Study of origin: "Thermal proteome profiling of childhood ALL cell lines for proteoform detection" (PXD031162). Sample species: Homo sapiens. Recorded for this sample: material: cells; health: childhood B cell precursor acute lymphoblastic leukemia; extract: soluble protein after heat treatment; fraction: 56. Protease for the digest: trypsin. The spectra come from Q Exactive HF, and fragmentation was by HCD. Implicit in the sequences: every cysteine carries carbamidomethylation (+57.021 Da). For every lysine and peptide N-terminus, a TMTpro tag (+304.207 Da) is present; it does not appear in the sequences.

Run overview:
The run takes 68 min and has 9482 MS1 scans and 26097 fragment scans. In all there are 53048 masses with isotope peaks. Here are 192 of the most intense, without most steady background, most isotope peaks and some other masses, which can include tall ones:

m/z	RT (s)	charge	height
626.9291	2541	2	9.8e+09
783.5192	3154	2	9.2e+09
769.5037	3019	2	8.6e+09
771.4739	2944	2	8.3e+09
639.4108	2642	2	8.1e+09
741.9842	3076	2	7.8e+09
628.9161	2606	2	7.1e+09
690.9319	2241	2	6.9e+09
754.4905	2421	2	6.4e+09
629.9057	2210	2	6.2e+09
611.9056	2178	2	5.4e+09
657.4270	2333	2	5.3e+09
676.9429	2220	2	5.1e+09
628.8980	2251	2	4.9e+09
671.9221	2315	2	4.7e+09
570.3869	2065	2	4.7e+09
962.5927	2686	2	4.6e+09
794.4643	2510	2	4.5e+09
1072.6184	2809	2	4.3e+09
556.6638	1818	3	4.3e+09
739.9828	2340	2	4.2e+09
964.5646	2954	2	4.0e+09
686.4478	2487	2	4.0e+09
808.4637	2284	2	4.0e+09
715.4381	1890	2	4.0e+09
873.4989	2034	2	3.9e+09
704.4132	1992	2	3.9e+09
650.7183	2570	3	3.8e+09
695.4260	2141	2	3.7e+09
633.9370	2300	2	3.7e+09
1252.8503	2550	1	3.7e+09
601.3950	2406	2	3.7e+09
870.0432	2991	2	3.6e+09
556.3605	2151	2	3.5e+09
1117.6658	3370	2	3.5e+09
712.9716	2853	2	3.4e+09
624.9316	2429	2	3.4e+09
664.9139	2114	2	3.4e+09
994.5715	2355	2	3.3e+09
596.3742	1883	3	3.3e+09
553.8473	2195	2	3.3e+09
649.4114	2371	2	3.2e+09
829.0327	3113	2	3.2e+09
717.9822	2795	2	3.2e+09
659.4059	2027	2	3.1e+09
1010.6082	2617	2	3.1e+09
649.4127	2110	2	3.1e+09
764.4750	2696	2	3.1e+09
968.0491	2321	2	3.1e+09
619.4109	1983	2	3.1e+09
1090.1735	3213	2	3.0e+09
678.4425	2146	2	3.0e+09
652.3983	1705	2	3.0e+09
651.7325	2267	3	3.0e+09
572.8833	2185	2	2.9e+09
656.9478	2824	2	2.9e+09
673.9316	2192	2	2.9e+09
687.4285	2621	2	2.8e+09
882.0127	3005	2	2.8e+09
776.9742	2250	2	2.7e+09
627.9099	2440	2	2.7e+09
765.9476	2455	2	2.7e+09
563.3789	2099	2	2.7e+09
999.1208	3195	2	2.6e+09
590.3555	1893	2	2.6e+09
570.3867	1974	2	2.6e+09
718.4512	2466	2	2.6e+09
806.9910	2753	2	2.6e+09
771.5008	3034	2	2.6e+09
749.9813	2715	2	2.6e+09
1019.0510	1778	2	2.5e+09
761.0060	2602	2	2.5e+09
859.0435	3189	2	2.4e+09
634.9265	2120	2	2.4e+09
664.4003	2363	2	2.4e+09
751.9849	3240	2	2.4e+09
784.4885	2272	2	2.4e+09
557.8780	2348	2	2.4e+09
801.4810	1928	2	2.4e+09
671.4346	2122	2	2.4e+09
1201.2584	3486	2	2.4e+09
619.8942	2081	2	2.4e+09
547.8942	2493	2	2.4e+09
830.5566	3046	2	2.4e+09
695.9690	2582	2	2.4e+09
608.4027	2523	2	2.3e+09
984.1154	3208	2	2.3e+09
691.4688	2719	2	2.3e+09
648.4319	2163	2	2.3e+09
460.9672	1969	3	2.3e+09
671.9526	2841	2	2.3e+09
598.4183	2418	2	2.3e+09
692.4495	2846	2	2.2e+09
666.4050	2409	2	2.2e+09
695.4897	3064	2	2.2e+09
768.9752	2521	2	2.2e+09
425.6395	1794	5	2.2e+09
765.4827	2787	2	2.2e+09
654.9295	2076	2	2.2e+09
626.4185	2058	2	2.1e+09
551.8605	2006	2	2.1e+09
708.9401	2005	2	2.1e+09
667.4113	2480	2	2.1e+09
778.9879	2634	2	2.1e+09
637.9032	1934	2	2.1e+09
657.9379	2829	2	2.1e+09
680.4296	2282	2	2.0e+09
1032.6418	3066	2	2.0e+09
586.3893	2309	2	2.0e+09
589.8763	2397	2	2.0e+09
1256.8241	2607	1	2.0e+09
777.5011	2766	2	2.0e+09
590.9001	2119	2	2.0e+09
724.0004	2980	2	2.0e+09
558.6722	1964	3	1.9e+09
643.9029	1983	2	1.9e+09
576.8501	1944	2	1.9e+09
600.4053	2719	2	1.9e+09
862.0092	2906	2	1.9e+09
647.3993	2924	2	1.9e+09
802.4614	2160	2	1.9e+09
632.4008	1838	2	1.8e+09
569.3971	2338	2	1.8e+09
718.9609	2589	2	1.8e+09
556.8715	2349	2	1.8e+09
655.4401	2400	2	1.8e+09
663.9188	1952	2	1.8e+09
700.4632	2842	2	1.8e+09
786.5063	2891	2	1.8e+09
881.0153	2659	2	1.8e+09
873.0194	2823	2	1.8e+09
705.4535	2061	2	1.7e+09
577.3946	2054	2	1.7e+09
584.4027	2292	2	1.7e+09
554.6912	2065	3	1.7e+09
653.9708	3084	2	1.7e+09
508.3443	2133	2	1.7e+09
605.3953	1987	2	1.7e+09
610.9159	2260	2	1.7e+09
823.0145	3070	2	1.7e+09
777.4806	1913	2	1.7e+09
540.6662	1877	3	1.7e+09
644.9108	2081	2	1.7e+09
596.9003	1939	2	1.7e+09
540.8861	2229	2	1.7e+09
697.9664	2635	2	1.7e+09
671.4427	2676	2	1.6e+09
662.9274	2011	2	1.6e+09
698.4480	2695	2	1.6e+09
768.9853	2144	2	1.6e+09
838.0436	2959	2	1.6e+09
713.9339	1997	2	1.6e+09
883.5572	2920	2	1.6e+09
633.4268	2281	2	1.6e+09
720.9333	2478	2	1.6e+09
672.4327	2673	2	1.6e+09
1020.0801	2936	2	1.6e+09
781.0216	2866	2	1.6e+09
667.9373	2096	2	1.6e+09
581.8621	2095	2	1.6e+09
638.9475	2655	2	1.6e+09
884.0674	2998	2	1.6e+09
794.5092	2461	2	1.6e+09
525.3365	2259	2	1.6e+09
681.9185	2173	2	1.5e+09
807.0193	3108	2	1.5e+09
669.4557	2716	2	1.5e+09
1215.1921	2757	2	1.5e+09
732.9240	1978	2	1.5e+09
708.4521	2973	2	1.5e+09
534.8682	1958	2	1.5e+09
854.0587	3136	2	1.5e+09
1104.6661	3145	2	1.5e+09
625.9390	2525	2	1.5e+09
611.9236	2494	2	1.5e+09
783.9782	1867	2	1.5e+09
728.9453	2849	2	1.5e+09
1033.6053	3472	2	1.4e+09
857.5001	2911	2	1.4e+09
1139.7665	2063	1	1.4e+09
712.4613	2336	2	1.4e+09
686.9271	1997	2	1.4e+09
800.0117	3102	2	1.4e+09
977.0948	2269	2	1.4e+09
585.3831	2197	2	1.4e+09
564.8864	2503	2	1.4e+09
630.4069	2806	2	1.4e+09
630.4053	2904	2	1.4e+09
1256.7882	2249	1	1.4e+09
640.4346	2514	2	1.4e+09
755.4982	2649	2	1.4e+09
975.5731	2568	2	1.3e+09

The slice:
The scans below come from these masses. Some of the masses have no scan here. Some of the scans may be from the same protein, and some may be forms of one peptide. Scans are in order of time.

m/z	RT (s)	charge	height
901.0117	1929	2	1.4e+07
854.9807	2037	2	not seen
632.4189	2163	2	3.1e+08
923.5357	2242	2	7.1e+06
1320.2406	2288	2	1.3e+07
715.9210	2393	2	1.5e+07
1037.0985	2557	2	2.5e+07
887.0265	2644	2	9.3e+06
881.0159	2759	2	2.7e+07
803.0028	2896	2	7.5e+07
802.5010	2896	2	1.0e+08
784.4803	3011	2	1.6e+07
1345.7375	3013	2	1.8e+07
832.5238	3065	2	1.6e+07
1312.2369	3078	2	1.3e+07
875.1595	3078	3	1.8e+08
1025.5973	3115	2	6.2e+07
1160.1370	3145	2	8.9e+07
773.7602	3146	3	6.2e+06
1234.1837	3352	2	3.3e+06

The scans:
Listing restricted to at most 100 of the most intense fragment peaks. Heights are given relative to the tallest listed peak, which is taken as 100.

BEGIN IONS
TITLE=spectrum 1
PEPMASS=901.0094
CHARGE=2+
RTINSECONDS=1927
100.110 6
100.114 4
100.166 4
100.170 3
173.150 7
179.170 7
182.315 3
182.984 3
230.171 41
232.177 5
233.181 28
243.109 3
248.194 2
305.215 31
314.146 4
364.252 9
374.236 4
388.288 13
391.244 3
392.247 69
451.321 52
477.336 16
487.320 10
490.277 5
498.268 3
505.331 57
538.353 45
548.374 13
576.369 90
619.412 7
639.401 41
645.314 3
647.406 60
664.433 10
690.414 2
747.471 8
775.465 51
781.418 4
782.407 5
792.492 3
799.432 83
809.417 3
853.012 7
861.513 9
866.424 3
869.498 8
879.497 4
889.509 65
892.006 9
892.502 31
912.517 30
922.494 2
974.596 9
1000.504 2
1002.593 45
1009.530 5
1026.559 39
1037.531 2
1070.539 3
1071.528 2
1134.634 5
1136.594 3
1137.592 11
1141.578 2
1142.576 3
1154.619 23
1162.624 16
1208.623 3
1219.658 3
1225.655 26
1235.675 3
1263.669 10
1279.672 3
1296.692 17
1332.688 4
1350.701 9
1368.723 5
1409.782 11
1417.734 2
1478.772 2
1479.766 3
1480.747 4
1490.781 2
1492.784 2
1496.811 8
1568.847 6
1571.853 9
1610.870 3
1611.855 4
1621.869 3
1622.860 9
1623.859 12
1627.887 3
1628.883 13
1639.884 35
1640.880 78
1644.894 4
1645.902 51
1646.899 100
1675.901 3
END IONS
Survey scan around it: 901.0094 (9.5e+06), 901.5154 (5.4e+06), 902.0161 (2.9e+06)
Peaks accounted for: 451.321 (y1) | 538.353 (y2) | 639.401 (y3) | 799.432 (y4) | 912.517 (y5) | 1026.559 (y6) | 1154.619 (y7) | 1225.655 (y8) | 1296.692 (y9) | 1409.782 (y10) | 392.247 (b1) | 505.331 (b2) | 576.369 (b3) | 647.406 (b4) | 775.465 (b5) | 889.509 (b6) | 1002.593 (b7) | 1162.624 (b8) | 1263.669 (b9) | 1350.701 (b10) | 781.418 (y4-H2O) | 782.407 (y4-NH3) | 1009.530 (y6-NH3) | 1137.592 (y7-NH3) | 1208.623 (y8-NH3) | 1279.672 (y9-NH3) | 487.320 (b2-H2O) | 1332.688 (b10-H2O) | 364.252 (a1) | 477.336 (a2) | 548.374 (a3) | 619.412 (a4) | 747.471 (a5) | 861.513 (a6) | 974.596 (a7) | 1134.634 (a8) | 1235.675 (a9) | 892.006 (precursor-H2O 2+) | 892.502 (precursor-NH3 2+) | 243.109 (int(QN)) | 314.146 (int(AQN)) | 305.215 (whole tag)
Putative IDs:
1. SLAAQNICTSK - 0.99

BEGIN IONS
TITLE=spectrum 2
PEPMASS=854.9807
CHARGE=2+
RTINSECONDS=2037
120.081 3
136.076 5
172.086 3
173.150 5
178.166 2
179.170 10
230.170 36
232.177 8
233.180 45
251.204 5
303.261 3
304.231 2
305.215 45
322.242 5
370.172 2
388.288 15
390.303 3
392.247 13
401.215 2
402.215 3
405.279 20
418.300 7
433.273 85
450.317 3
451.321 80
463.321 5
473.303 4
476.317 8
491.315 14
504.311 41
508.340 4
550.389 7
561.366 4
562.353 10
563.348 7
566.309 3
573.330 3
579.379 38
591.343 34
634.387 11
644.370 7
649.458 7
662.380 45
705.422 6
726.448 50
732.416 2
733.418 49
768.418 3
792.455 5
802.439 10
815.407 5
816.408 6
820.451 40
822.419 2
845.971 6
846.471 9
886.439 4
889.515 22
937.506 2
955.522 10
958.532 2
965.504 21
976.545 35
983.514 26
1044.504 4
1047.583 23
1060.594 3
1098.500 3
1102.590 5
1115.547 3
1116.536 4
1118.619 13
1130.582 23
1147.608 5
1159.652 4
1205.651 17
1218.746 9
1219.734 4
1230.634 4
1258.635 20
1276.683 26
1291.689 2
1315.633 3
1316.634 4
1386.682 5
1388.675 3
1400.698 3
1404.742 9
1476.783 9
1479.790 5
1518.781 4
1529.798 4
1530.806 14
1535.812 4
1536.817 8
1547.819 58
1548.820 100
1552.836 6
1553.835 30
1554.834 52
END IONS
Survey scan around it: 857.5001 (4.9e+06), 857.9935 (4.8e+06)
Peaks accounted for: 451.321 (y1) | 579.379 (y2) | 726.448 (y3) | 889.515 (y4) | 976.545 (y5) | 1047.583 (y6) | 1118.619 (y7) | 1205.651 (y8) | 1276.683 (y9) | 433.273 (b1) | 504.311 (b2) | 591.343 (b3) | 662.380 (b4) | 733.418 (b5) | 820.451 (b6) | 983.514 (b7) | 1130.582 (b8) | 1258.635 (b9) | 561.366 (y2-H2O) | 562.353 (y2-NH3) | 958.532 (y5-H2O) | 573.330 (b3-H2O) | 644.370 (b4-H2O) | 802.439 (b6-H2O) | 965.504 (b7-H2O) | 405.279 (a1) | 476.317 (a2) | 563.348 (a3) | 634.387 (a4) | 705.422 (a5) | 792.455 (a6) | 955.522 (a7) | 1102.590 (a8) | 845.971 (precursor-H2O 2+) | 846.471 (precursor-NH3 2+) | 120.081 (immonium F) | 136.076 (immonium Y) | 305.215 (whole tag)
Putative IDs:
1. QASAASYFQK - 0.99

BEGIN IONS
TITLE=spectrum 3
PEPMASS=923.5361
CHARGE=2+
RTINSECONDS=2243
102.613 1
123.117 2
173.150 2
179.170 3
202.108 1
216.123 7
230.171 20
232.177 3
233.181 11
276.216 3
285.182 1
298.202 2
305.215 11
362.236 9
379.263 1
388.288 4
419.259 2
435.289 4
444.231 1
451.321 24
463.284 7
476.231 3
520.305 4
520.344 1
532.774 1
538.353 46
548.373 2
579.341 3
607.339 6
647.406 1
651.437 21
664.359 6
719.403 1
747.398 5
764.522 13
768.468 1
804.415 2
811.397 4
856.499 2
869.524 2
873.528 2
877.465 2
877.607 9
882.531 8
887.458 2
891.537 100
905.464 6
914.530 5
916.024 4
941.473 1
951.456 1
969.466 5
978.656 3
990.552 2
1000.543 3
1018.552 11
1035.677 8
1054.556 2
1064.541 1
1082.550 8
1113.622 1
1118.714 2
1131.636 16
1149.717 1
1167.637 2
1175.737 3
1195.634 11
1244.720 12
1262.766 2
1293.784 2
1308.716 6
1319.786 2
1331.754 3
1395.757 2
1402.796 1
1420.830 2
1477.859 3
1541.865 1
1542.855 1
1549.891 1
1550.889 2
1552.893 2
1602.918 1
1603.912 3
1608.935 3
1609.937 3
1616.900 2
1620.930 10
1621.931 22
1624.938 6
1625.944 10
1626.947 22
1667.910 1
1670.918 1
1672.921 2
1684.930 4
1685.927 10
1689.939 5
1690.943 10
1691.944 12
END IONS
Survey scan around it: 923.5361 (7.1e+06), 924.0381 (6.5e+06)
Peaks accounted for: 451.321 (y1) | 538.353 (y2) | 651.437 (y3) | 764.522 (y4) | 877.607 (y5) | 978.656 (y6) | 1035.677 (y7) | 362.236 (b1) | 463.284 (b2) | 520.305 (b3) | 607.339 (b4) | 664.359 (b5) | 811.397 (b6) | 969.466 (b8) | 1082.550 (b9) | 1195.634 (b10) | 1308.716 (b11) | 1395.757 (b12) | 520.344 (y2-H2O) | 1118.714 (y8-CH4SO) | 1175.737 (y9-CH4SO) | 1262.766 (y10-CH4SO) | 1319.786 (y11-CH4SO) | 1420.830 (y12-CH4SO) | 747.398 (b6-CH4SO) | 804.415 (b7-CH4SO) | 905.464 (b8-CH4SO) | 951.456 (b8-H2O) | 1018.552 (b9-CH4SO) | 1064.541 (b9-H2O) | 1131.636 (b10-CH4SO) | 1244.720 (b11-CH4SO) | 1331.754 (b12-CH4SO) | 435.289 (a2) | 579.341 (a4) | 941.473 (a8) | 1054.556 (a9) | 1167.637 (a10) | 891.537 (precursor-CH4SO 2+) | 914.530 (precursor-H2O 2+) | 305.215 (whole tag)
Putative IDs:
1. GTGSGM(+15.99)GTLLISK - 0.50
2. GTGSGM(+15.99)GTLLLSK - 0.50
These differ only by I and L, which have the same mass.

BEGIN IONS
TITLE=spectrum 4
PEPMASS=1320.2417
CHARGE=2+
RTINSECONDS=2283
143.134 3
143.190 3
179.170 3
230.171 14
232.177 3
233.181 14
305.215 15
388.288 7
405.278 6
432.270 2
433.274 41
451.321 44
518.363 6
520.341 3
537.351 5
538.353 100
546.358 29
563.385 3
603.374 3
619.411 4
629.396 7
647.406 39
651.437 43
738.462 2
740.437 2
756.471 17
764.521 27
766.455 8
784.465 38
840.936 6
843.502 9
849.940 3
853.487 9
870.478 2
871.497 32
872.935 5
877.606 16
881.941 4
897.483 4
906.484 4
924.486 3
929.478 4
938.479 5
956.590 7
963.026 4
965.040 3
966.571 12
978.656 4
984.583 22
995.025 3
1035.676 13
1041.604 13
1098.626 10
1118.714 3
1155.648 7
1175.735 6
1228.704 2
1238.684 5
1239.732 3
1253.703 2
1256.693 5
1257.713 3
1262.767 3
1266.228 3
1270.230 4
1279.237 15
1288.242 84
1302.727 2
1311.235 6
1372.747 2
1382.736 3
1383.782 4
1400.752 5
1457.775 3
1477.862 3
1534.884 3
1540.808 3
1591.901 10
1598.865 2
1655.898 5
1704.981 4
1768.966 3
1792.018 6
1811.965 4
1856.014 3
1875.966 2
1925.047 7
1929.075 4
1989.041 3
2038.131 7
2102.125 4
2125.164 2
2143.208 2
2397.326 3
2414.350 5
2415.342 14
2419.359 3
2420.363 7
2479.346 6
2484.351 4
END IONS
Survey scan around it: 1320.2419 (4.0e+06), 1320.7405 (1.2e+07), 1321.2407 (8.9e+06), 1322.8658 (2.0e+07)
Peaks accounted for: 451.321 (y1) | 538.353 (y2) | 651.437 (y3) | 764.521 (y4) | 877.606 (y5) | 978.656 (y6) | 1035.676 (y7) | 1239.732 (y9) | 1383.782 (y11) | 1598.865 (y14) | 1655.898 (y15) | 1856.014 (y17) | 433.274 (b1) | 546.358 (b2) | 647.406 (b3) | 784.465 (b4) | 871.497 (b5) | 984.583 (b6) | 1041.604 (b7) | 1098.626 (b8) | 1155.648 (b9) | 1256.693 (b10) | 1400.752 (b12) | 1457.775 (b13) | 881.941 (b16 2+) | 1875.966 (b17) | 938.479 (b17 2+) | 1989.041 (b18) | 995.025 (b18 2+) | 2102.125 (b19) | 520.341 (y2-H2O) | 1118.714 (y8-CH4SO) | 1175.735 (y9-CH4SO) | 1262.767 (y10-CH4SO) | 1477.862 (y13-CH4SO) | 1534.884 (y14-CH4SO) | 1591.901 (y15-CH4SO) | 1704.981 (y16-CH4SO) | 1792.018 (y17-CH4SO) | 1929.075 (y18-CH4SO) | 2143.208 (y20-CH4SO) | 629.396 (b3-H2O) | 766.455 (b4-H2O) | 853.487 (b5-H2O) | 966.571 (b6-H2O) | 1238.684 (b10-H2O) | 1382.736 (b12-H2O) | 1540.808 (b14-CH4SO) | 872.935 (b16-H2O 2+) | 1811.965 (b17-CH4SO) | 929.478 (b17-H2O 2+) | 1925.047 (b18-CH4SO) | 2038.131 (b19-CH4SO) | 2125.164 (b20-CH4SO) | 405.278 (a1) | 518.363 (a2) | 619.411 (a3) | 756.471 (a4) | 843.502 (a5) | 956.590 (a6) | 1228.704 (a10) | 1372.747 (a12) | 1288.242 (precursor-CH4SO 2+) | 1311.235 (precursor-H2O 2+) | 305.215 (whole tag)
Putative IDs:
1. QLTHSLGGGTGSGM(+15.99)GTLLISK - 0.50
2. QLTHSLGGGTGSGM(+15.99)GTLLLSK - 0.50
These differ only by I and L, which have the same mass.

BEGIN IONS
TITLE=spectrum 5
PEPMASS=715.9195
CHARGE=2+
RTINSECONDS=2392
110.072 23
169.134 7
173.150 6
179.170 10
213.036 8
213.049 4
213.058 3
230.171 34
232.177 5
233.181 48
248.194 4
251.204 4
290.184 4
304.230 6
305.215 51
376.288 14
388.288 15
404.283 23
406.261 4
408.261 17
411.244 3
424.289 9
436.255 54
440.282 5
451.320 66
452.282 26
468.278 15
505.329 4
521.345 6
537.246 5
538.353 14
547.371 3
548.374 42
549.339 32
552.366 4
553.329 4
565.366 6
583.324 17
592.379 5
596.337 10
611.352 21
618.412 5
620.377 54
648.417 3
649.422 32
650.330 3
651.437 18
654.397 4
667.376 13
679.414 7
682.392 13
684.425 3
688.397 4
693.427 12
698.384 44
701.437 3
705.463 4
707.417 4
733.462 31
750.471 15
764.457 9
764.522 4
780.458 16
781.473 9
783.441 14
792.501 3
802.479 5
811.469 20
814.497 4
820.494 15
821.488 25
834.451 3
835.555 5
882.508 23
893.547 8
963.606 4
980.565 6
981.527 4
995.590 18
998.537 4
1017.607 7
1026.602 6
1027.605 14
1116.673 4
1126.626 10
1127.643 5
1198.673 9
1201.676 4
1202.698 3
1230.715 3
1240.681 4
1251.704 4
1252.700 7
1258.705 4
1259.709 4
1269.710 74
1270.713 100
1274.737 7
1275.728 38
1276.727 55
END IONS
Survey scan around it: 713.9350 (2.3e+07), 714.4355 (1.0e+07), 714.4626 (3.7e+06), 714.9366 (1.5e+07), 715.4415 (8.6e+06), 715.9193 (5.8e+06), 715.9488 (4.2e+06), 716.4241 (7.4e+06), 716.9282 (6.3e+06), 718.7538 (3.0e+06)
Peaks accounted for: 451.320 (y1) | 611.352 (y2) | 698.384 (y3) | 811.469 (y4) | 882.508 (y5) | 995.590 (y6) | 436.255 (b1) | 549.339 (b2) | 620.377 (b3) | 733.462 (b4) | 820.494 (b5) | 802.479 (b5-H2O) | 408.261 (a1) | 521.345 (a2) | 592.379 (a3) | 705.463 (a4) | 792.501 (a5) | 305.215 (whole tag)
Putative IDs:
1. MLALSCK - 0.99

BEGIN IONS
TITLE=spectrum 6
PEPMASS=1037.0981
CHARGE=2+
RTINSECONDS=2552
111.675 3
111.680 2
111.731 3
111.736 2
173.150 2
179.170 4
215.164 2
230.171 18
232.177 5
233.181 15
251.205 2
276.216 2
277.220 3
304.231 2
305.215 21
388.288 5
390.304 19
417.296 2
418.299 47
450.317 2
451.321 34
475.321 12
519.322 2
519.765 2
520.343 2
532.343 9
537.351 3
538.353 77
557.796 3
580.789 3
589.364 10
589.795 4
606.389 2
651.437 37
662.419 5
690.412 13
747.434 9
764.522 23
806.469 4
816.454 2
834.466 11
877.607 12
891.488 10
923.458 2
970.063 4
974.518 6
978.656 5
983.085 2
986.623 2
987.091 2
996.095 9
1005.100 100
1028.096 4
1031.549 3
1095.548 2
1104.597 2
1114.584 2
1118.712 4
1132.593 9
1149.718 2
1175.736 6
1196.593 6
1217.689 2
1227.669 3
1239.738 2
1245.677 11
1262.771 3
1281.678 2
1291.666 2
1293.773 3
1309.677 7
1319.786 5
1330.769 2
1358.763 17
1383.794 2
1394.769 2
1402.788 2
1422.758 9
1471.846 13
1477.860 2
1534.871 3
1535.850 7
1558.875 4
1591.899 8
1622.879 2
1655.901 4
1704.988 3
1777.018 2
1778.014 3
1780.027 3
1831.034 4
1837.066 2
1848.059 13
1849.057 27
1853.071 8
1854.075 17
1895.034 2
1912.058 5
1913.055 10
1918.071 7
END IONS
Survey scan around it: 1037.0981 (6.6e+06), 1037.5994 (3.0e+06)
Peaks accounted for: 451.321 (y1) | 538.353 (y2) | 651.437 (y3) | 764.522 (y4) | 877.607 (y5) | 978.656 (y6) | 1239.738 (y9) | 1383.794 (y11) | 1655.901 (y15) | 418.299 (b1) | 475.321 (b2) | 532.343 (b3) | 589.364 (b4) | 690.412 (b5) | 747.434 (b6) | 834.466 (b7) | 891.488 (b8) | 1095.548 (b10) | 1196.593 (b11) | 1309.677 (b12) | 1422.758 (b13) | 1535.850 (b14) | 1622.879 (b15) | 520.343 (y2-H2O) | 1118.712 (y8-CH4SO) | 1175.736 (y9-CH4SO) | 1262.771 (y10-CH4SO) | 1319.786 (y11-CH4SO) | 1477.860 (y13-CH4SO) | 1534.871 (y14-CH4SO) | 1591.899 (y15-CH4SO) | 816.454 (b7-H2O) | 1031.549 (b10-CH4SO) | 1132.593 (b11-CH4SO) | 1245.677 (b12-CH4SO) | 1291.666 (b12-H2O) | 1358.763 (b13-CH4SO) | 1471.846 (b14-CH4SO) | 1558.875 (b15-CH4SO) | 390.304 (a1) | 662.419 (a5) | 806.469 (a7) | 1281.678 (a12) | 1394.769 (a13) | 1005.100 (precursor-CH4SO 2+) | 1028.096 (precursor-H2O 2+) | 305.215 (whole tag)
Putative IDs:
1. LGGGTGSGM(+15.99)GTLLISK - 0.50
2. LGGGTGSGM(+15.99)GTLLLSK - 0.50
These differ only by I and L, which have the same mass.

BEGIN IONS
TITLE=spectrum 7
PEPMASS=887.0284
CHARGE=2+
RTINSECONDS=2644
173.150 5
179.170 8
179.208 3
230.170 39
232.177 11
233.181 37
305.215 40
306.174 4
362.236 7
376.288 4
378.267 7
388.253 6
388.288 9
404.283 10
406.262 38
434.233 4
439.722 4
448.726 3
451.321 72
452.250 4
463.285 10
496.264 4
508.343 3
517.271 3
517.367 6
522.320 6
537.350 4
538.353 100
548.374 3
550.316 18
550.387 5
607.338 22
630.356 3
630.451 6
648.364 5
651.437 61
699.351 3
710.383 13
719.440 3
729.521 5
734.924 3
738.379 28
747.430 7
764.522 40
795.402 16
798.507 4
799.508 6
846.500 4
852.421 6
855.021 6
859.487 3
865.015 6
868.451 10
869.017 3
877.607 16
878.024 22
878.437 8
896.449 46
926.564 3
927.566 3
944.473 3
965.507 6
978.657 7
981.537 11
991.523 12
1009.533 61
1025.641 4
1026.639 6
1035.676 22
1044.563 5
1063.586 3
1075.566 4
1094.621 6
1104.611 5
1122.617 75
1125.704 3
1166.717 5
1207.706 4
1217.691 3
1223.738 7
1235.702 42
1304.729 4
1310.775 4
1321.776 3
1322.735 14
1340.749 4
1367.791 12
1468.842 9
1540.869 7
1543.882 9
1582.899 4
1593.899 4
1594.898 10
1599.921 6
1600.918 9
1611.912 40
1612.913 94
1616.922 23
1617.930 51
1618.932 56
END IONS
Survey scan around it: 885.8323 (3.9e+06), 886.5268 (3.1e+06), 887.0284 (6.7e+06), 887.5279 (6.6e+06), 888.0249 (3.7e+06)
Peaks accounted for: 451.321 (y1) | 538.353 (y2) | 651.437 (y3) | 764.522 (y4) | 877.607 (y5) | 978.657 (y6) | 1035.676 (y7) | 1166.717 (y8) | 1223.738 (y9) | 1310.775 (y10) | 1367.791 (y11) | 406.262 (b1) | 463.285 (b2) | 550.316 (b3) | 607.338 (b4) | 738.379 (b5) | 795.402 (b6) | 896.449 (b7) | 1009.533 (b8) | 1122.617 (b9) | 1235.702 (b10) | 1322.735 (b11) | 878.437 (b7-H2O) | 991.523 (b8-H2O) | 1104.611 (b9-H2O) | 1217.691 (b10-H2O) | 1304.729 (b11-H2O) | 378.267 (a1) | 522.320 (a3) | 710.383 (a5) | 868.451 (a7) | 981.537 (a8) | 1094.621 (a9) | 1207.706 (a10) | 878.024 (precursor-H2O 2+) | 305.215 (whole tag)
Putative IDs:
1. TGSGMGTLLISK - 0.50
2. TGSGMGTLLLSK - 0.50
These differ only by I and L, which have the same mass.

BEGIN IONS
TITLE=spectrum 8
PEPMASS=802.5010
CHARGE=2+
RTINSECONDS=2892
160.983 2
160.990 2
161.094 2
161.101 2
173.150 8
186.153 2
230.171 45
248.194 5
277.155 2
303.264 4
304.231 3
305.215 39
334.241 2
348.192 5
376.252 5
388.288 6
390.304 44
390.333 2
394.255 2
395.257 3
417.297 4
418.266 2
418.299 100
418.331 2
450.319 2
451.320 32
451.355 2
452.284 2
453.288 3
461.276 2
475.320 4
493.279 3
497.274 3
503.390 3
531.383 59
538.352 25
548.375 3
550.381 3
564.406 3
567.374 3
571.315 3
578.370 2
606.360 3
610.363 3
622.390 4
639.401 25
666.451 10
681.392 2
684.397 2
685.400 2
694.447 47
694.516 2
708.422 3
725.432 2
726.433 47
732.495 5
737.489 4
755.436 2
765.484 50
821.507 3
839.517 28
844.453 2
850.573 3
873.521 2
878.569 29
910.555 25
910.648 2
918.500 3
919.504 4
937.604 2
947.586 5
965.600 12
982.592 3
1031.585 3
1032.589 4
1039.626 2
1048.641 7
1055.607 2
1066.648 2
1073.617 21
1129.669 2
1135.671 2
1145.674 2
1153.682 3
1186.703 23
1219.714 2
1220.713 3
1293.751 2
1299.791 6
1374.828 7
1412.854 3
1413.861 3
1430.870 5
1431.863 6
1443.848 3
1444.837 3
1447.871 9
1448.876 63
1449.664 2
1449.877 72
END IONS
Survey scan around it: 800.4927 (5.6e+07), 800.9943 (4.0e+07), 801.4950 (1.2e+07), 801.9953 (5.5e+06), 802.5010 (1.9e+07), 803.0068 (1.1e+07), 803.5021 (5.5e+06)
Peaks accounted for: 451.320 (y1) | 538.352 (y2) | 639.401 (y3) | 726.433 (y4) | 839.517 (y5) | 910.555 (y6) | 1073.617 (y7) | 1186.703 (y8) | 418.299 (b1) | 531.383 (b2) | 694.447 (b3) | 765.484 (b4) | 878.569 (b5) | 965.600 (b6) | 1066.648 (b7) | 1153.682 (b8) | 708.422 (y4-H2O) | 821.507 (y5-H2O) | 1055.607 (y7-H2O) | 947.586 (b6-H2O) | 1048.641 (b7-H2O) | 1135.671 (b8-H2O) | 390.304 (a1) | 503.390 (a2) | 666.451 (a3) | 737.489 (a4) | 850.573 (a5) | 937.604 (a6) | 277.155 (int(LY)) | 348.192 (int(LYA)) | 461.276 (int(LYAL)) | 305.215 (whole tag)
Putative IDs:
1. ILYALSTSK - 0.99

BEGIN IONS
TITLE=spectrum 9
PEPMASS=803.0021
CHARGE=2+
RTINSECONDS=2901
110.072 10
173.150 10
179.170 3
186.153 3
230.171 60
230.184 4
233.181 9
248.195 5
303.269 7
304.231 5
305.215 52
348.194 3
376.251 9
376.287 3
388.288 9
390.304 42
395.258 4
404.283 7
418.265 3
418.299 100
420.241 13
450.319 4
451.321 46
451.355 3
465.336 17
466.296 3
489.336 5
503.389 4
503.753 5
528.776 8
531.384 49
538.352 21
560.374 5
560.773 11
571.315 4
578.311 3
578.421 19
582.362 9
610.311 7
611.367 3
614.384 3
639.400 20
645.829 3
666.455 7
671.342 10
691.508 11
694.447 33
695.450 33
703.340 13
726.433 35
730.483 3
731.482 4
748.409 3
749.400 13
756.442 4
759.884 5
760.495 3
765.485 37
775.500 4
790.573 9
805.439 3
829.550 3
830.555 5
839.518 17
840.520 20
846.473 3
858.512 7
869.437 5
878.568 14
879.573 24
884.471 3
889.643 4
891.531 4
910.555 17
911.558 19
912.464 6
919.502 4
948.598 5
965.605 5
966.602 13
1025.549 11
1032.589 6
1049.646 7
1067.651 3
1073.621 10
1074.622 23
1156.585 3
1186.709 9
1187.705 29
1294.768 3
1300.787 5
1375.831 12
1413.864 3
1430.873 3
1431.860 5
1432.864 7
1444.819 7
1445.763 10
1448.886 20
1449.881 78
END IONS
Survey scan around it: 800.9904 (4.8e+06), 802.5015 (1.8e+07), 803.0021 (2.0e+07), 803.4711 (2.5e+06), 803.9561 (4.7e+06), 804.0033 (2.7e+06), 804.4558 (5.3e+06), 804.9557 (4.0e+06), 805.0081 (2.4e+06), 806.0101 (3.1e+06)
Peaks accounted for: 451.321 (y1) | 538.352 (y2) | 639.400 (y3) | 726.433 (y4) | 839.518 (y5) | 910.555 (y6) | 1073.621 (y7) | 1186.709 (y8) | 418.299 (b1) | 531.384 (b2) | 694.447 (b3) | 765.485 (b4) | 878.568 (b5) | 965.605 (b6) | 390.304 (a1) | 503.389 (a2) | 666.455 (a3) | 348.194 (int(LYA)) | 305.215 (whole tag) | 695.450 (b3 13C) | 840.520 (y5 13C) | 879.573 (b5 13C) | 911.558 (y6 13C) | 966.602 (b6 13C) | 1074.622 (y7 13C) | 1187.705 (y8 13C)
Putative IDs:
1. ILYALSTSK isolated at M+1 - 0.99

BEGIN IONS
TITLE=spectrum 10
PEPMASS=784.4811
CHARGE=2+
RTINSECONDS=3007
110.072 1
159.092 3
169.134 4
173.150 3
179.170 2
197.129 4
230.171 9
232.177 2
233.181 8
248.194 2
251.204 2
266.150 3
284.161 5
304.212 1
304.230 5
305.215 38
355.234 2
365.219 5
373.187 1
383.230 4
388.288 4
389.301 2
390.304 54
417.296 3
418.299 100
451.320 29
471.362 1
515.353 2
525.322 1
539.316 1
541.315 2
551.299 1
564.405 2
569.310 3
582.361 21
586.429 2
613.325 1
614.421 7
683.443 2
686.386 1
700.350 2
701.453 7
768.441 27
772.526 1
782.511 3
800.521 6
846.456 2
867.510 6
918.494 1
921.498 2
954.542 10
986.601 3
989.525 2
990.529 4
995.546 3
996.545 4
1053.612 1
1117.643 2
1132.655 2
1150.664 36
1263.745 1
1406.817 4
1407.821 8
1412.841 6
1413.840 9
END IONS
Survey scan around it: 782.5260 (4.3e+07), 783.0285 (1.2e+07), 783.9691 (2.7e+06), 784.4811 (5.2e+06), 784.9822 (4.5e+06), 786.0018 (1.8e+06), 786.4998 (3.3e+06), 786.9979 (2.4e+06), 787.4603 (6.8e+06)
Peaks accounted for: 451.320 (y1) | 582.361 (y2) | 768.441 (y3) | 867.510 (y4) | 954.542 (y5) | 1053.612 (y6) | 1150.664 (y7) | 418.299 (b1) | 515.353 (b2) | 614.421 (b3) | 701.453 (b4) | 800.521 (b5) | 986.601 (b6) | 1117.643 (b7) | 1132.655 (y7-H2O) | 683.443 (b4-H2O) | 782.511 (b5-H2O) | 390.304 (a1) | 586.429 (a3) | 772.526 (a5) | 169.134 (int(PV-CO)) | 197.129 (int(PV)) | 266.150 (int(PVS-H2O)) | 284.161 (int(PVS)) | 373.187 (int(SVW)) | 383.230 (int(PVSV)) | 569.310 (int(PVSVW)) | 700.350 (int(PVSVWM)) | 159.092 (immonium W) | 305.215 (whole tag)
Putative IDs:
1. IPVSVWMK - 0.99

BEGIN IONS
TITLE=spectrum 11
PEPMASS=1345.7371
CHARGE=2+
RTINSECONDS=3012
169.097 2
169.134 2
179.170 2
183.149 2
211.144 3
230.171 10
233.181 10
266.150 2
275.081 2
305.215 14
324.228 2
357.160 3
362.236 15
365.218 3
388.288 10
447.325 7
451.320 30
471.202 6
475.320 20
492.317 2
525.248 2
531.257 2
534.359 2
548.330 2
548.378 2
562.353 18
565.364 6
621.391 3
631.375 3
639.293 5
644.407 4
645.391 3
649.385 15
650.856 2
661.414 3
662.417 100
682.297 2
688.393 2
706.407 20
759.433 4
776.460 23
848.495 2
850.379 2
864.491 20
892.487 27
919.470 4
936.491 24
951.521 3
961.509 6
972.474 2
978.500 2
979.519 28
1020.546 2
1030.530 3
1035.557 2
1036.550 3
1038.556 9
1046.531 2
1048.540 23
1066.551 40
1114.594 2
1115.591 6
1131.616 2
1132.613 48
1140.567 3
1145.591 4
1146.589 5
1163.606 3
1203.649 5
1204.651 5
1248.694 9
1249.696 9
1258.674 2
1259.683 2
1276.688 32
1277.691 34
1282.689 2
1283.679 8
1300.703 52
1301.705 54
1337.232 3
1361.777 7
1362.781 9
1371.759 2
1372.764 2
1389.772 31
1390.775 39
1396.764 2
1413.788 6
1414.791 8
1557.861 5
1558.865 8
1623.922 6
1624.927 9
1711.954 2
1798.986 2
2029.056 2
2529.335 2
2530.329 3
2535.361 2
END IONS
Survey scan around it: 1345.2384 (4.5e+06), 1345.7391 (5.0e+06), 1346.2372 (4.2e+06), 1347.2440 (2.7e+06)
Peaks accounted for: 451.320 (y1) | 565.364 (y2) | 662.417 (y3) | 776.460 (y4) | 936.491 (y5) | 1035.557 (y6) | 1132.613 (y7) | 1203.649 (y8) | 1300.703 (y9) | 1413.788 (y10) | 1623.922 (y12) | 362.236 (b1) | 475.320 (b2) | 562.353 (b3) | 649.385 (b4) | 706.407 (b5) | 892.487 (b6) | 979.519 (b7) | 1066.551 (b8) | 1163.606 (b9) | 1276.688 (b10) | 1389.772 (b11) | 1557.861 (b13) | 644.407 (y3-H2O) | 645.391 (y3-NH3) | 759.433 (y4-NH3) | 919.470 (y5-NH3) | 1115.591 (y7-NH3) | 1283.679 (y9-NH3) | 1396.764 (y10-NH3) | 631.375 (b4-H2O) | 688.393 (b5-H2O) | 961.509 (b7-H2O) | 1048.540 (b8-H2O) | 1145.591 (b9-H2O) | 1258.674 (b10-H2O) | 1371.759 (b11-H2O) | 447.325 (a2) | 534.359 (a3) | 621.391 (a4) | 864.491 (a6) | 951.521 (a7) | 1038.556 (a8) | 1248.694 (a10) | 1361.777 (a11) | 169.097 (int(PA)) | 183.149 (int(PL-CO)) | 211.144 (int(PL)) | 266.150 (int(PAP)) | 275.081 (int(CN)) | 324.228 (int(PLL)) | 357.160 (int(PVC)) | 365.218 (int(PAPV)) | 471.202 (int(PVCN)) | 492.317 (int(PLLPA)) | 525.248 (int(PAPVC)) | 639.293 (int(PAPVCN)) | 682.297 (int(PVCNPN)) | 305.215 (whole tag) | 1146.589 (b9-H2O 13C) | 1204.651 (y8 13C) | 1249.696 (a10 13C) | 1259.683 (b10-H2O 13C) | 1277.691 (b10 13C) | 1301.705 (y9 13C) | 1362.781 (a11 13C) | 1372.764 (b11-H2O 13C) | 1390.775 (b11 13C) | 1414.791 (y10 13C) | 1558.865 (b13 13C) | 1624.927 (y12 13C)
Putative IDs:
1. GLSSGWSSPLLPAPVCNPNK isolated at M+1 - 0.99

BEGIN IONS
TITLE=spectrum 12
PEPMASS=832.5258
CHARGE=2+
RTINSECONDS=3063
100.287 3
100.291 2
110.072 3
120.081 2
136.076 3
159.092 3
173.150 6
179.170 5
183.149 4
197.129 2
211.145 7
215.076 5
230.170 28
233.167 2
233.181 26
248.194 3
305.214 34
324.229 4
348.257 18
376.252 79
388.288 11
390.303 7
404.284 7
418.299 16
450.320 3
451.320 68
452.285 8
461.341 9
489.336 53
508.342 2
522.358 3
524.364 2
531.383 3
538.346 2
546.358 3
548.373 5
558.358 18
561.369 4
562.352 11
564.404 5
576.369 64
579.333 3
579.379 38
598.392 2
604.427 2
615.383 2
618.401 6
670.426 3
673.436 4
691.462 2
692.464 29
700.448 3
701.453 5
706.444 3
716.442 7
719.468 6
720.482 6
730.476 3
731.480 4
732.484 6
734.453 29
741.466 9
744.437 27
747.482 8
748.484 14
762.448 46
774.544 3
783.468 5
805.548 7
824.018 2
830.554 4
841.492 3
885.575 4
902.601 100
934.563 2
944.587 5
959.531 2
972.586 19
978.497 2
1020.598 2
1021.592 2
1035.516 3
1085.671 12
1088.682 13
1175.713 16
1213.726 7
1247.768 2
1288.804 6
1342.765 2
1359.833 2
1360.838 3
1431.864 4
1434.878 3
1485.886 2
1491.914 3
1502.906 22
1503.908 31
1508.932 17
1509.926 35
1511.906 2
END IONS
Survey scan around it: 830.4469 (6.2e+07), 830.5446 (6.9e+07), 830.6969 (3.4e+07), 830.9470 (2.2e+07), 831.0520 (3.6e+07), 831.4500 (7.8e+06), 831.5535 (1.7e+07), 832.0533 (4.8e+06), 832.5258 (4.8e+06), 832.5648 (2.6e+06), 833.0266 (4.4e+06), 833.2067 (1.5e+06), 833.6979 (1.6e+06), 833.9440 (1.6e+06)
Peaks accounted for: 451.320 (y1) | 579.379 (y2) | 692.464 (y3) | 805.548 (y4) | 902.601 (y5) | 1088.682 (y6) | 1175.713 (y7) | 1288.804 (y8) | 376.252 (b1) | 489.336 (b2) | 576.369 (b3) | 762.448 (b4) | 972.586 (b6) | 1085.671 (b7) | 1213.726 (b8) | 561.369 (y2-H2O) | 562.352 (y2-NH3) | 885.575 (y5-NH3) | 558.358 (b3-H2O) | 744.437 (b4-H2O) | 841.492 (b5-H2O) | 348.257 (a1) | 461.341 (a2) | 548.373 (a3) | 734.453 (a4) | 944.587 (a6) | 824.018 (precursor-NH3 2+) | 183.149 (int(PL-CO)) | 211.145 (int(PL)) | 324.229 (int(PLL)) | 452.285 (int(PLLQ)) | 159.092 (immonium W) | 305.214 (whole tag)
Putative IDs:
1. AISWPLLQK - 0.99

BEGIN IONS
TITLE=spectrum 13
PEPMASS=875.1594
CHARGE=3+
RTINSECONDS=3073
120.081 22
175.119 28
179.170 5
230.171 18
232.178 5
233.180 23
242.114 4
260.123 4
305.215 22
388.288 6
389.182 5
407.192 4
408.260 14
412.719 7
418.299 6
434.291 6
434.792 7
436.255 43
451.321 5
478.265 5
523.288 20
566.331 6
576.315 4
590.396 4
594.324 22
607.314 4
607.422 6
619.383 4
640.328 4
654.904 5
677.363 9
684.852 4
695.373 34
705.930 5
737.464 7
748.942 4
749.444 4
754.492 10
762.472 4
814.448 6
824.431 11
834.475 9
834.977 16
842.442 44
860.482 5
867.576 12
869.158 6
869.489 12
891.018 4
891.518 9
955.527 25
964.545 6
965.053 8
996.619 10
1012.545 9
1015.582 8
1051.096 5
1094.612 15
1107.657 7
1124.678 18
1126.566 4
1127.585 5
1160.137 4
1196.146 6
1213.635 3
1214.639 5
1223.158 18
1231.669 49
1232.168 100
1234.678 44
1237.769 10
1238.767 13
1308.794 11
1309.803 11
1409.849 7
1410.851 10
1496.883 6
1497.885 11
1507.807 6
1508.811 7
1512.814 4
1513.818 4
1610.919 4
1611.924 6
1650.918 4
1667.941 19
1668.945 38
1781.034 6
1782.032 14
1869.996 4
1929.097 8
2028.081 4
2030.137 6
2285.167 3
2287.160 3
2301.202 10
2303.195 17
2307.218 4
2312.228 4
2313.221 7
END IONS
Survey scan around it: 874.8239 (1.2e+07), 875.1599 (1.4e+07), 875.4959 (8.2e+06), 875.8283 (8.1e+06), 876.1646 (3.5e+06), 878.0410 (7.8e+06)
Peaks accounted for: 175.119 (y1) | 607.422 (y2) | 754.492 (y3) | 867.576 (y4) | 434.291 (y4 2+) | 996.619 (y5) | 1124.678 (y6) | 1237.769 (y7) | 619.383 (y7 2+) | 1308.794 (y8) | 654.904 (y8 2+) | 1409.849 (y9) | 1496.883 (y10) | 748.942 (y10 2+) | 1610.919 (y11) | 1667.941 (y12) | 834.475 (y12 2+) | 1781.034 (y13) | 891.018 (y13 2+) | 964.545 (y14 2+) | 436.255 (b1) | 523.288 (b2) | 594.324 (b3) | 695.373 (b4) | 842.442 (b5) | 955.527 (b6) | 1012.545 (b7) | 590.396 (y2-NH3) | 737.464 (y3-NH3) | 1107.657 (y6-NH3) | 1650.918 (y12-NH3) | 576.315 (b3-H2O) | 677.363 (b4-H2O) | 824.431 (b5-H2O) | 408.260 (a1) | 566.331 (a3) | 814.448 (a5) | 869.158 (precursor-NH3 3+) | 242.114 (int(SAT-H2O)) | 260.123 (int(SAT)) | 407.192 (int(SATF)) | 120.081 (immonium F) | 305.215 (whole tag) | 434.792 (y4 2+ 13C) | 749.444 (y10 2+ 13C) | 834.977 (y12 2+ 13C) | 869.489 (precursor-NH3 3+ 13C) | 891.518 (y13 2+ 13C) | 965.053 (y14 2+ 13C) | 1238.767 (y7 13C) | 1309.803 (y8 13C) | 1410.851 (y9 13C) | 1497.885 (y10 13C) | 1611.924 (y11 13C) | 1668.945 (y12 13C) | 1782.032 (y13 13C)
Putative IDs:
1. MSATFIGNSTAIQELFKR isolated at M+1 - 0.90

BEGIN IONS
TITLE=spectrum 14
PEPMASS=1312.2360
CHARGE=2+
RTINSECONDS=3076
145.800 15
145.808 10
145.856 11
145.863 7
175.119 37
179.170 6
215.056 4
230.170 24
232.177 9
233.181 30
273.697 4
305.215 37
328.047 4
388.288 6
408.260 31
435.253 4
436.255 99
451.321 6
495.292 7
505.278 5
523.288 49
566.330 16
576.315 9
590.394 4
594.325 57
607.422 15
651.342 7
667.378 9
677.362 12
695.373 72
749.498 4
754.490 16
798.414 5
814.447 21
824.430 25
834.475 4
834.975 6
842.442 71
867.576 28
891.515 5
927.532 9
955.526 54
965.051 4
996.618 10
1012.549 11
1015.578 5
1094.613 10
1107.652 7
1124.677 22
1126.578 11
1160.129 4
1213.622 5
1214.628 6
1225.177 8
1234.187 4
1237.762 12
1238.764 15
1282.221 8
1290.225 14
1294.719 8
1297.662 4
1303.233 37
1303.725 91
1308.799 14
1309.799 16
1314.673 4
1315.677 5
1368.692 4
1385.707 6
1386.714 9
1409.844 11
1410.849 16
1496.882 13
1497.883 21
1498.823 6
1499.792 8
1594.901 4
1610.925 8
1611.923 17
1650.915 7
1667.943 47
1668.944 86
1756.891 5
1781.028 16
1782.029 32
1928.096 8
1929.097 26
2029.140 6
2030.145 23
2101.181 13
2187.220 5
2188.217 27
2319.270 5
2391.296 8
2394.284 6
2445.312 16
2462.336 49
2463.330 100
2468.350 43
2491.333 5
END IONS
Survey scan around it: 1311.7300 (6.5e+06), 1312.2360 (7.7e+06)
Peaks accounted for: 175.119 (y1) | 607.422 (y2) | 754.490 (y3) | 867.576 (y4) | 996.618 (y5) | 1124.677 (y6) | 1237.762 (y7) | 1308.799 (y8) | 1409.844 (y9) | 1496.882 (y10) | 1610.925 (y11) | 1667.943 (y12) | 834.475 (y12 2+) | 1781.028 (y13) | 1928.096 (y14) | 2029.140 (y15) | 2187.220 (y17) | 436.255 (b1) | 523.288 (b2) | 594.325 (b3) | 695.373 (b4) | 842.442 (b5) | 955.526 (b6) | 1012.549 (b7) | 1213.622 (b9) | 1314.673 (b10) | 1385.707 (b11) | 590.394 (y2-NH3) | 1107.652 (y6-NH3) | 1650.915 (y12-NH3) | 505.278 (b2-H2O) | 576.315 (b3-H2O) | 677.362 (b4-H2O) | 824.430 (b5-H2O) | 1368.692 (b11-NH3) | 408.260 (a1) | 495.292 (a2) | 566.330 (a3) | 667.378 (a4) | 814.447 (a5) | 927.532 (a6) | 305.215 (whole tag) | 834.975 (y12 2+ 13C) | 1214.628 (b9 13C) | 1238.764 (y7 13C) | 1309.799 (y8 13C) | 1315.677 (b10 13C) | 1386.714 (b11 13C) | 1410.849 (y9 13C) | 1497.883 (y10 13C) | 1611.923 (y11 13C) | 1668.944 (y12 13C) | 1782.029 (y13 13C) | 1929.097 (y14 13C) | 2030.145 (y15 13C) | 2188.217 (y17 13C)
Putative IDs:
1. MSATFIGNSTAIQELFKR isolated at M+1 - 0.99

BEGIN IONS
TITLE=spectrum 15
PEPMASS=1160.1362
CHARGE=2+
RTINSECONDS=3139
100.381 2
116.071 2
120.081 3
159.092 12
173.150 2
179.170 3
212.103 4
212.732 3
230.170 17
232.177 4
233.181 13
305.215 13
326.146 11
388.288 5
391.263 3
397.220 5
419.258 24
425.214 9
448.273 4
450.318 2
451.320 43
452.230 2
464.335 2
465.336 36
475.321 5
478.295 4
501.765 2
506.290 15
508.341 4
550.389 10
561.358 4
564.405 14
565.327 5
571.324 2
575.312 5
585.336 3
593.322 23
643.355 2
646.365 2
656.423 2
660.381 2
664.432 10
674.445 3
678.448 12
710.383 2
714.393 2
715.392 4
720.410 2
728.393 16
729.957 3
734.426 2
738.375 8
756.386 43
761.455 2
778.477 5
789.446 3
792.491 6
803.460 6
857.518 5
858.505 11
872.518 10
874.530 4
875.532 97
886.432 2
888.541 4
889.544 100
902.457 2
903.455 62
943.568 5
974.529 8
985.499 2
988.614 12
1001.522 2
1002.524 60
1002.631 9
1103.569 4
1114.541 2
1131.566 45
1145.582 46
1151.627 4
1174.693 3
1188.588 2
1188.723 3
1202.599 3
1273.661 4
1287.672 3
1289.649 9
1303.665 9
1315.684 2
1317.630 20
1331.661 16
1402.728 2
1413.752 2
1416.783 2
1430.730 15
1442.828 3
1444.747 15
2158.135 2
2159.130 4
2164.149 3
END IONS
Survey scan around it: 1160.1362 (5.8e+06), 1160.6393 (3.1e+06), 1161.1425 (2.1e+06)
Peaks accounted for: 451.320 (y1) | 550.389 (y2) | 664.432 (y3) | 778.477 (y4) | 875.532 (y5) | 988.614 (y6) | 1174.693 (y7) | 419.258 (b1) | 506.290 (b2) | 593.322 (b3) | 756.386 (b4) | 903.455 (b5) | 1002.524 (b6) | 1145.582 (b7) | 1331.661 (b8) | 1444.747 (b9) | 761.455 (y4-NH3) | 858.505 (y5-NH3) | 575.312 (b3-H2O) | 738.375 (b4-H2O) | 886.432 (b5-NH3) | 985.499 (b6-NH3) | 391.263 (a1) | 478.295 (a2) | 565.327 (a3) | 728.393 (a4) | 974.529 (a6) | 1303.665 (a8) | 1151.627 (precursor-NH3 2+) | 212.103 (int(PN)) | 326.146 (int(PNN)) | 425.214 (int(PNNV)) | 120.081 (immonium F) | 159.092 (immonium W) | 305.215 (whole tag)
Putative IDs:
1. NSSYFVE(+14.02)WIPNNVK - 0.85

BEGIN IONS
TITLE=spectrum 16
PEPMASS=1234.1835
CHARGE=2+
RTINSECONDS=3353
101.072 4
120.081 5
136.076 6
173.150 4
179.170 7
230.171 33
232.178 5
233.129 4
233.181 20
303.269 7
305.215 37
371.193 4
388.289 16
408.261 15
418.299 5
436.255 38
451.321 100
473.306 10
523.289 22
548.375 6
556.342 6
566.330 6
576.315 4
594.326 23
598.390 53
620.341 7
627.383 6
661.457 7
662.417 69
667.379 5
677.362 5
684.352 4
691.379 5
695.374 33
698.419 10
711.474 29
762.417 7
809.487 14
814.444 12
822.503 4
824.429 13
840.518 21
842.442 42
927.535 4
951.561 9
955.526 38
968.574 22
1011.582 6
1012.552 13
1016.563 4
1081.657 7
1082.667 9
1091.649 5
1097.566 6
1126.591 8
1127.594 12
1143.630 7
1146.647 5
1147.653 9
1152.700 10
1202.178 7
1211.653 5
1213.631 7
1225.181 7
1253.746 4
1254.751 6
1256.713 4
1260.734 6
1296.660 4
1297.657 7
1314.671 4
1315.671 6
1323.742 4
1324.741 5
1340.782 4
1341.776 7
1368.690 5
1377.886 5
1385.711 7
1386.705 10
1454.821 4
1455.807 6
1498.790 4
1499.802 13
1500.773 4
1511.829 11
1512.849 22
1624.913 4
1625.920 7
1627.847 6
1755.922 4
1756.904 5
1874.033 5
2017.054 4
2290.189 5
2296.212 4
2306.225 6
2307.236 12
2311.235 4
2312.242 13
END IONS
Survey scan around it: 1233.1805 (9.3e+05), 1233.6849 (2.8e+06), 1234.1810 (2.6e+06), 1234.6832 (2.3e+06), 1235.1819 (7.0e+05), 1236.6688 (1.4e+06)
Peaks accounted for: 451.321 (y1) | 598.390 (y2) | 711.474 (y3) | 840.518 (y4) | 968.574 (y5) | 1081.657 (y6) | 1152.700 (y7) | 1253.746 (y8) | 627.383 (y8 2+) | 1340.782 (y9) | 1454.821 (y10) | 1511.829 (y11) | 1624.913 (y12) | 436.255 (b1) | 523.289 (b2) | 594.326 (b3) | 695.374 (b4) | 842.442 (b5) | 955.526 (b6) | 1012.552 (b7) | 1126.591 (b8) | 1213.631 (b9) | 1314.671 (b10) | 1385.711 (b11) | 1498.790 (b12) | 822.503 (y4-H2O) | 1323.742 (y9-NH3) | 576.315 (b3-H2O) | 677.362 (b4-H2O) | 824.429 (b5-H2O) | 1296.660 (b10-H2O) | 1297.657 (b10-NH3) | 1368.690 (b11-NH3) | 408.261 (a1) | 566.330 (a3) | 667.379 (a4) | 814.444 (a5) | 927.535 (a6) | 1225.181 (precursor-NH3 2+) | 371.193 (int(IQE)) | 101.072 (immonium Q) | 120.081 (immonium F) | 305.215 (whole tag) | 1082.667 (y6 13C) | 1127.594 (b8 13C) | 1254.751 (y8 13C) | 1315.671 (b10 13C) | 1324.741 (y9-NH3 13C) | 1341.776 (y9 13C) | 1386.705 (b11 13C) | 1499.802 (b12 13C) | 1625.920 (y12 13C)
Putative IDs:
1. MSATFIGNSTAIQELFK isolated at M+1 - 0.70
2. MSATFIGN(+0.98)STAIQELFK - 0.15
Deamidation and a 13C precursor both add about 1 Da.

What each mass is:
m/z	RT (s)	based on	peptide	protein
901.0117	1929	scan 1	SLAAQNICTSK	PASK
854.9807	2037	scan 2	QASAASYFQK	WDHD1
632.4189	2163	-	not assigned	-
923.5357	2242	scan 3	GTGSGM(+15.99)GTLLISK (I or L uncertain)	TUBB4B (or a close relative)
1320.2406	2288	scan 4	QLTHSLGGGTGSGM(+15.99)GTLLISK (I or L uncertain)	TUBB4B (or a close relative)
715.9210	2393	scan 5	MLALSCK	WDHD1
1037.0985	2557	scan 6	LGGGTGSGM(+15.99)GTLLISK (I or L uncertain)	TUBB4B (or a close relative)
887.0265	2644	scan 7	TGSGMGTLLISK (I or L uncertain)	TUBB4B (or a close relative)
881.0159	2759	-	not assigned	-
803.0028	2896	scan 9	ILYALSTSK isolated at M+1	ERAP2
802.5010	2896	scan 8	ILYALSTSK	ERAP2
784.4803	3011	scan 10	IPVSVWMK	PASK
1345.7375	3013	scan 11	GLSSGWSSPLLPAPVCNPNK isolated at M+1	PASK
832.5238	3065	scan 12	AISWPLLQK	WDHD1
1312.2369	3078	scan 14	MSATFIGNSTAIQELFKR isolated at M+1	TUBB4B (or a close relative)
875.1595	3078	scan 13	MSATFIGNSTAIQELFKR isolated at M+1	TUBB4B (or a close relative)
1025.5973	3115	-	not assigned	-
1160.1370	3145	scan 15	NSSYFVE(+14.02)WIPNNVK	TUBB4B (or a close relative)
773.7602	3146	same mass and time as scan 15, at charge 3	NSSYFVE(+14.02)WIPNNVK	TUBB4B (or a close relative)
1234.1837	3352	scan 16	MSATFIGNSTAIQELFK isolated at M+1 (uncertain)	TUBB4B (or a close relative)

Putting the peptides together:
- Scans 1, 10 and 11: 3 peptides of PAS domain-containing serine/threonine-protein kinase (PASK, Q96RG2). These scans cover residues 76-86, 113-132 and 211-218 of its 1323 residues.
- Scans 2, 5 and 12: 3 peptides of WD repeat and HMG-box DNA-binding protein 1 (WDHD1, O75717). These scans cover residues 171-179, 768-774 and 972-981 of its 1129 residues.
- Scans 3, 4, 6, 7, 13, 14, 15 and 16: 7 peptides of Tubulin beta-4B chain (TUBB4B, P68371). These scans cover residues 134-154, 337-350 and 363-380 of its 445 residues. Each could also come from a close relative.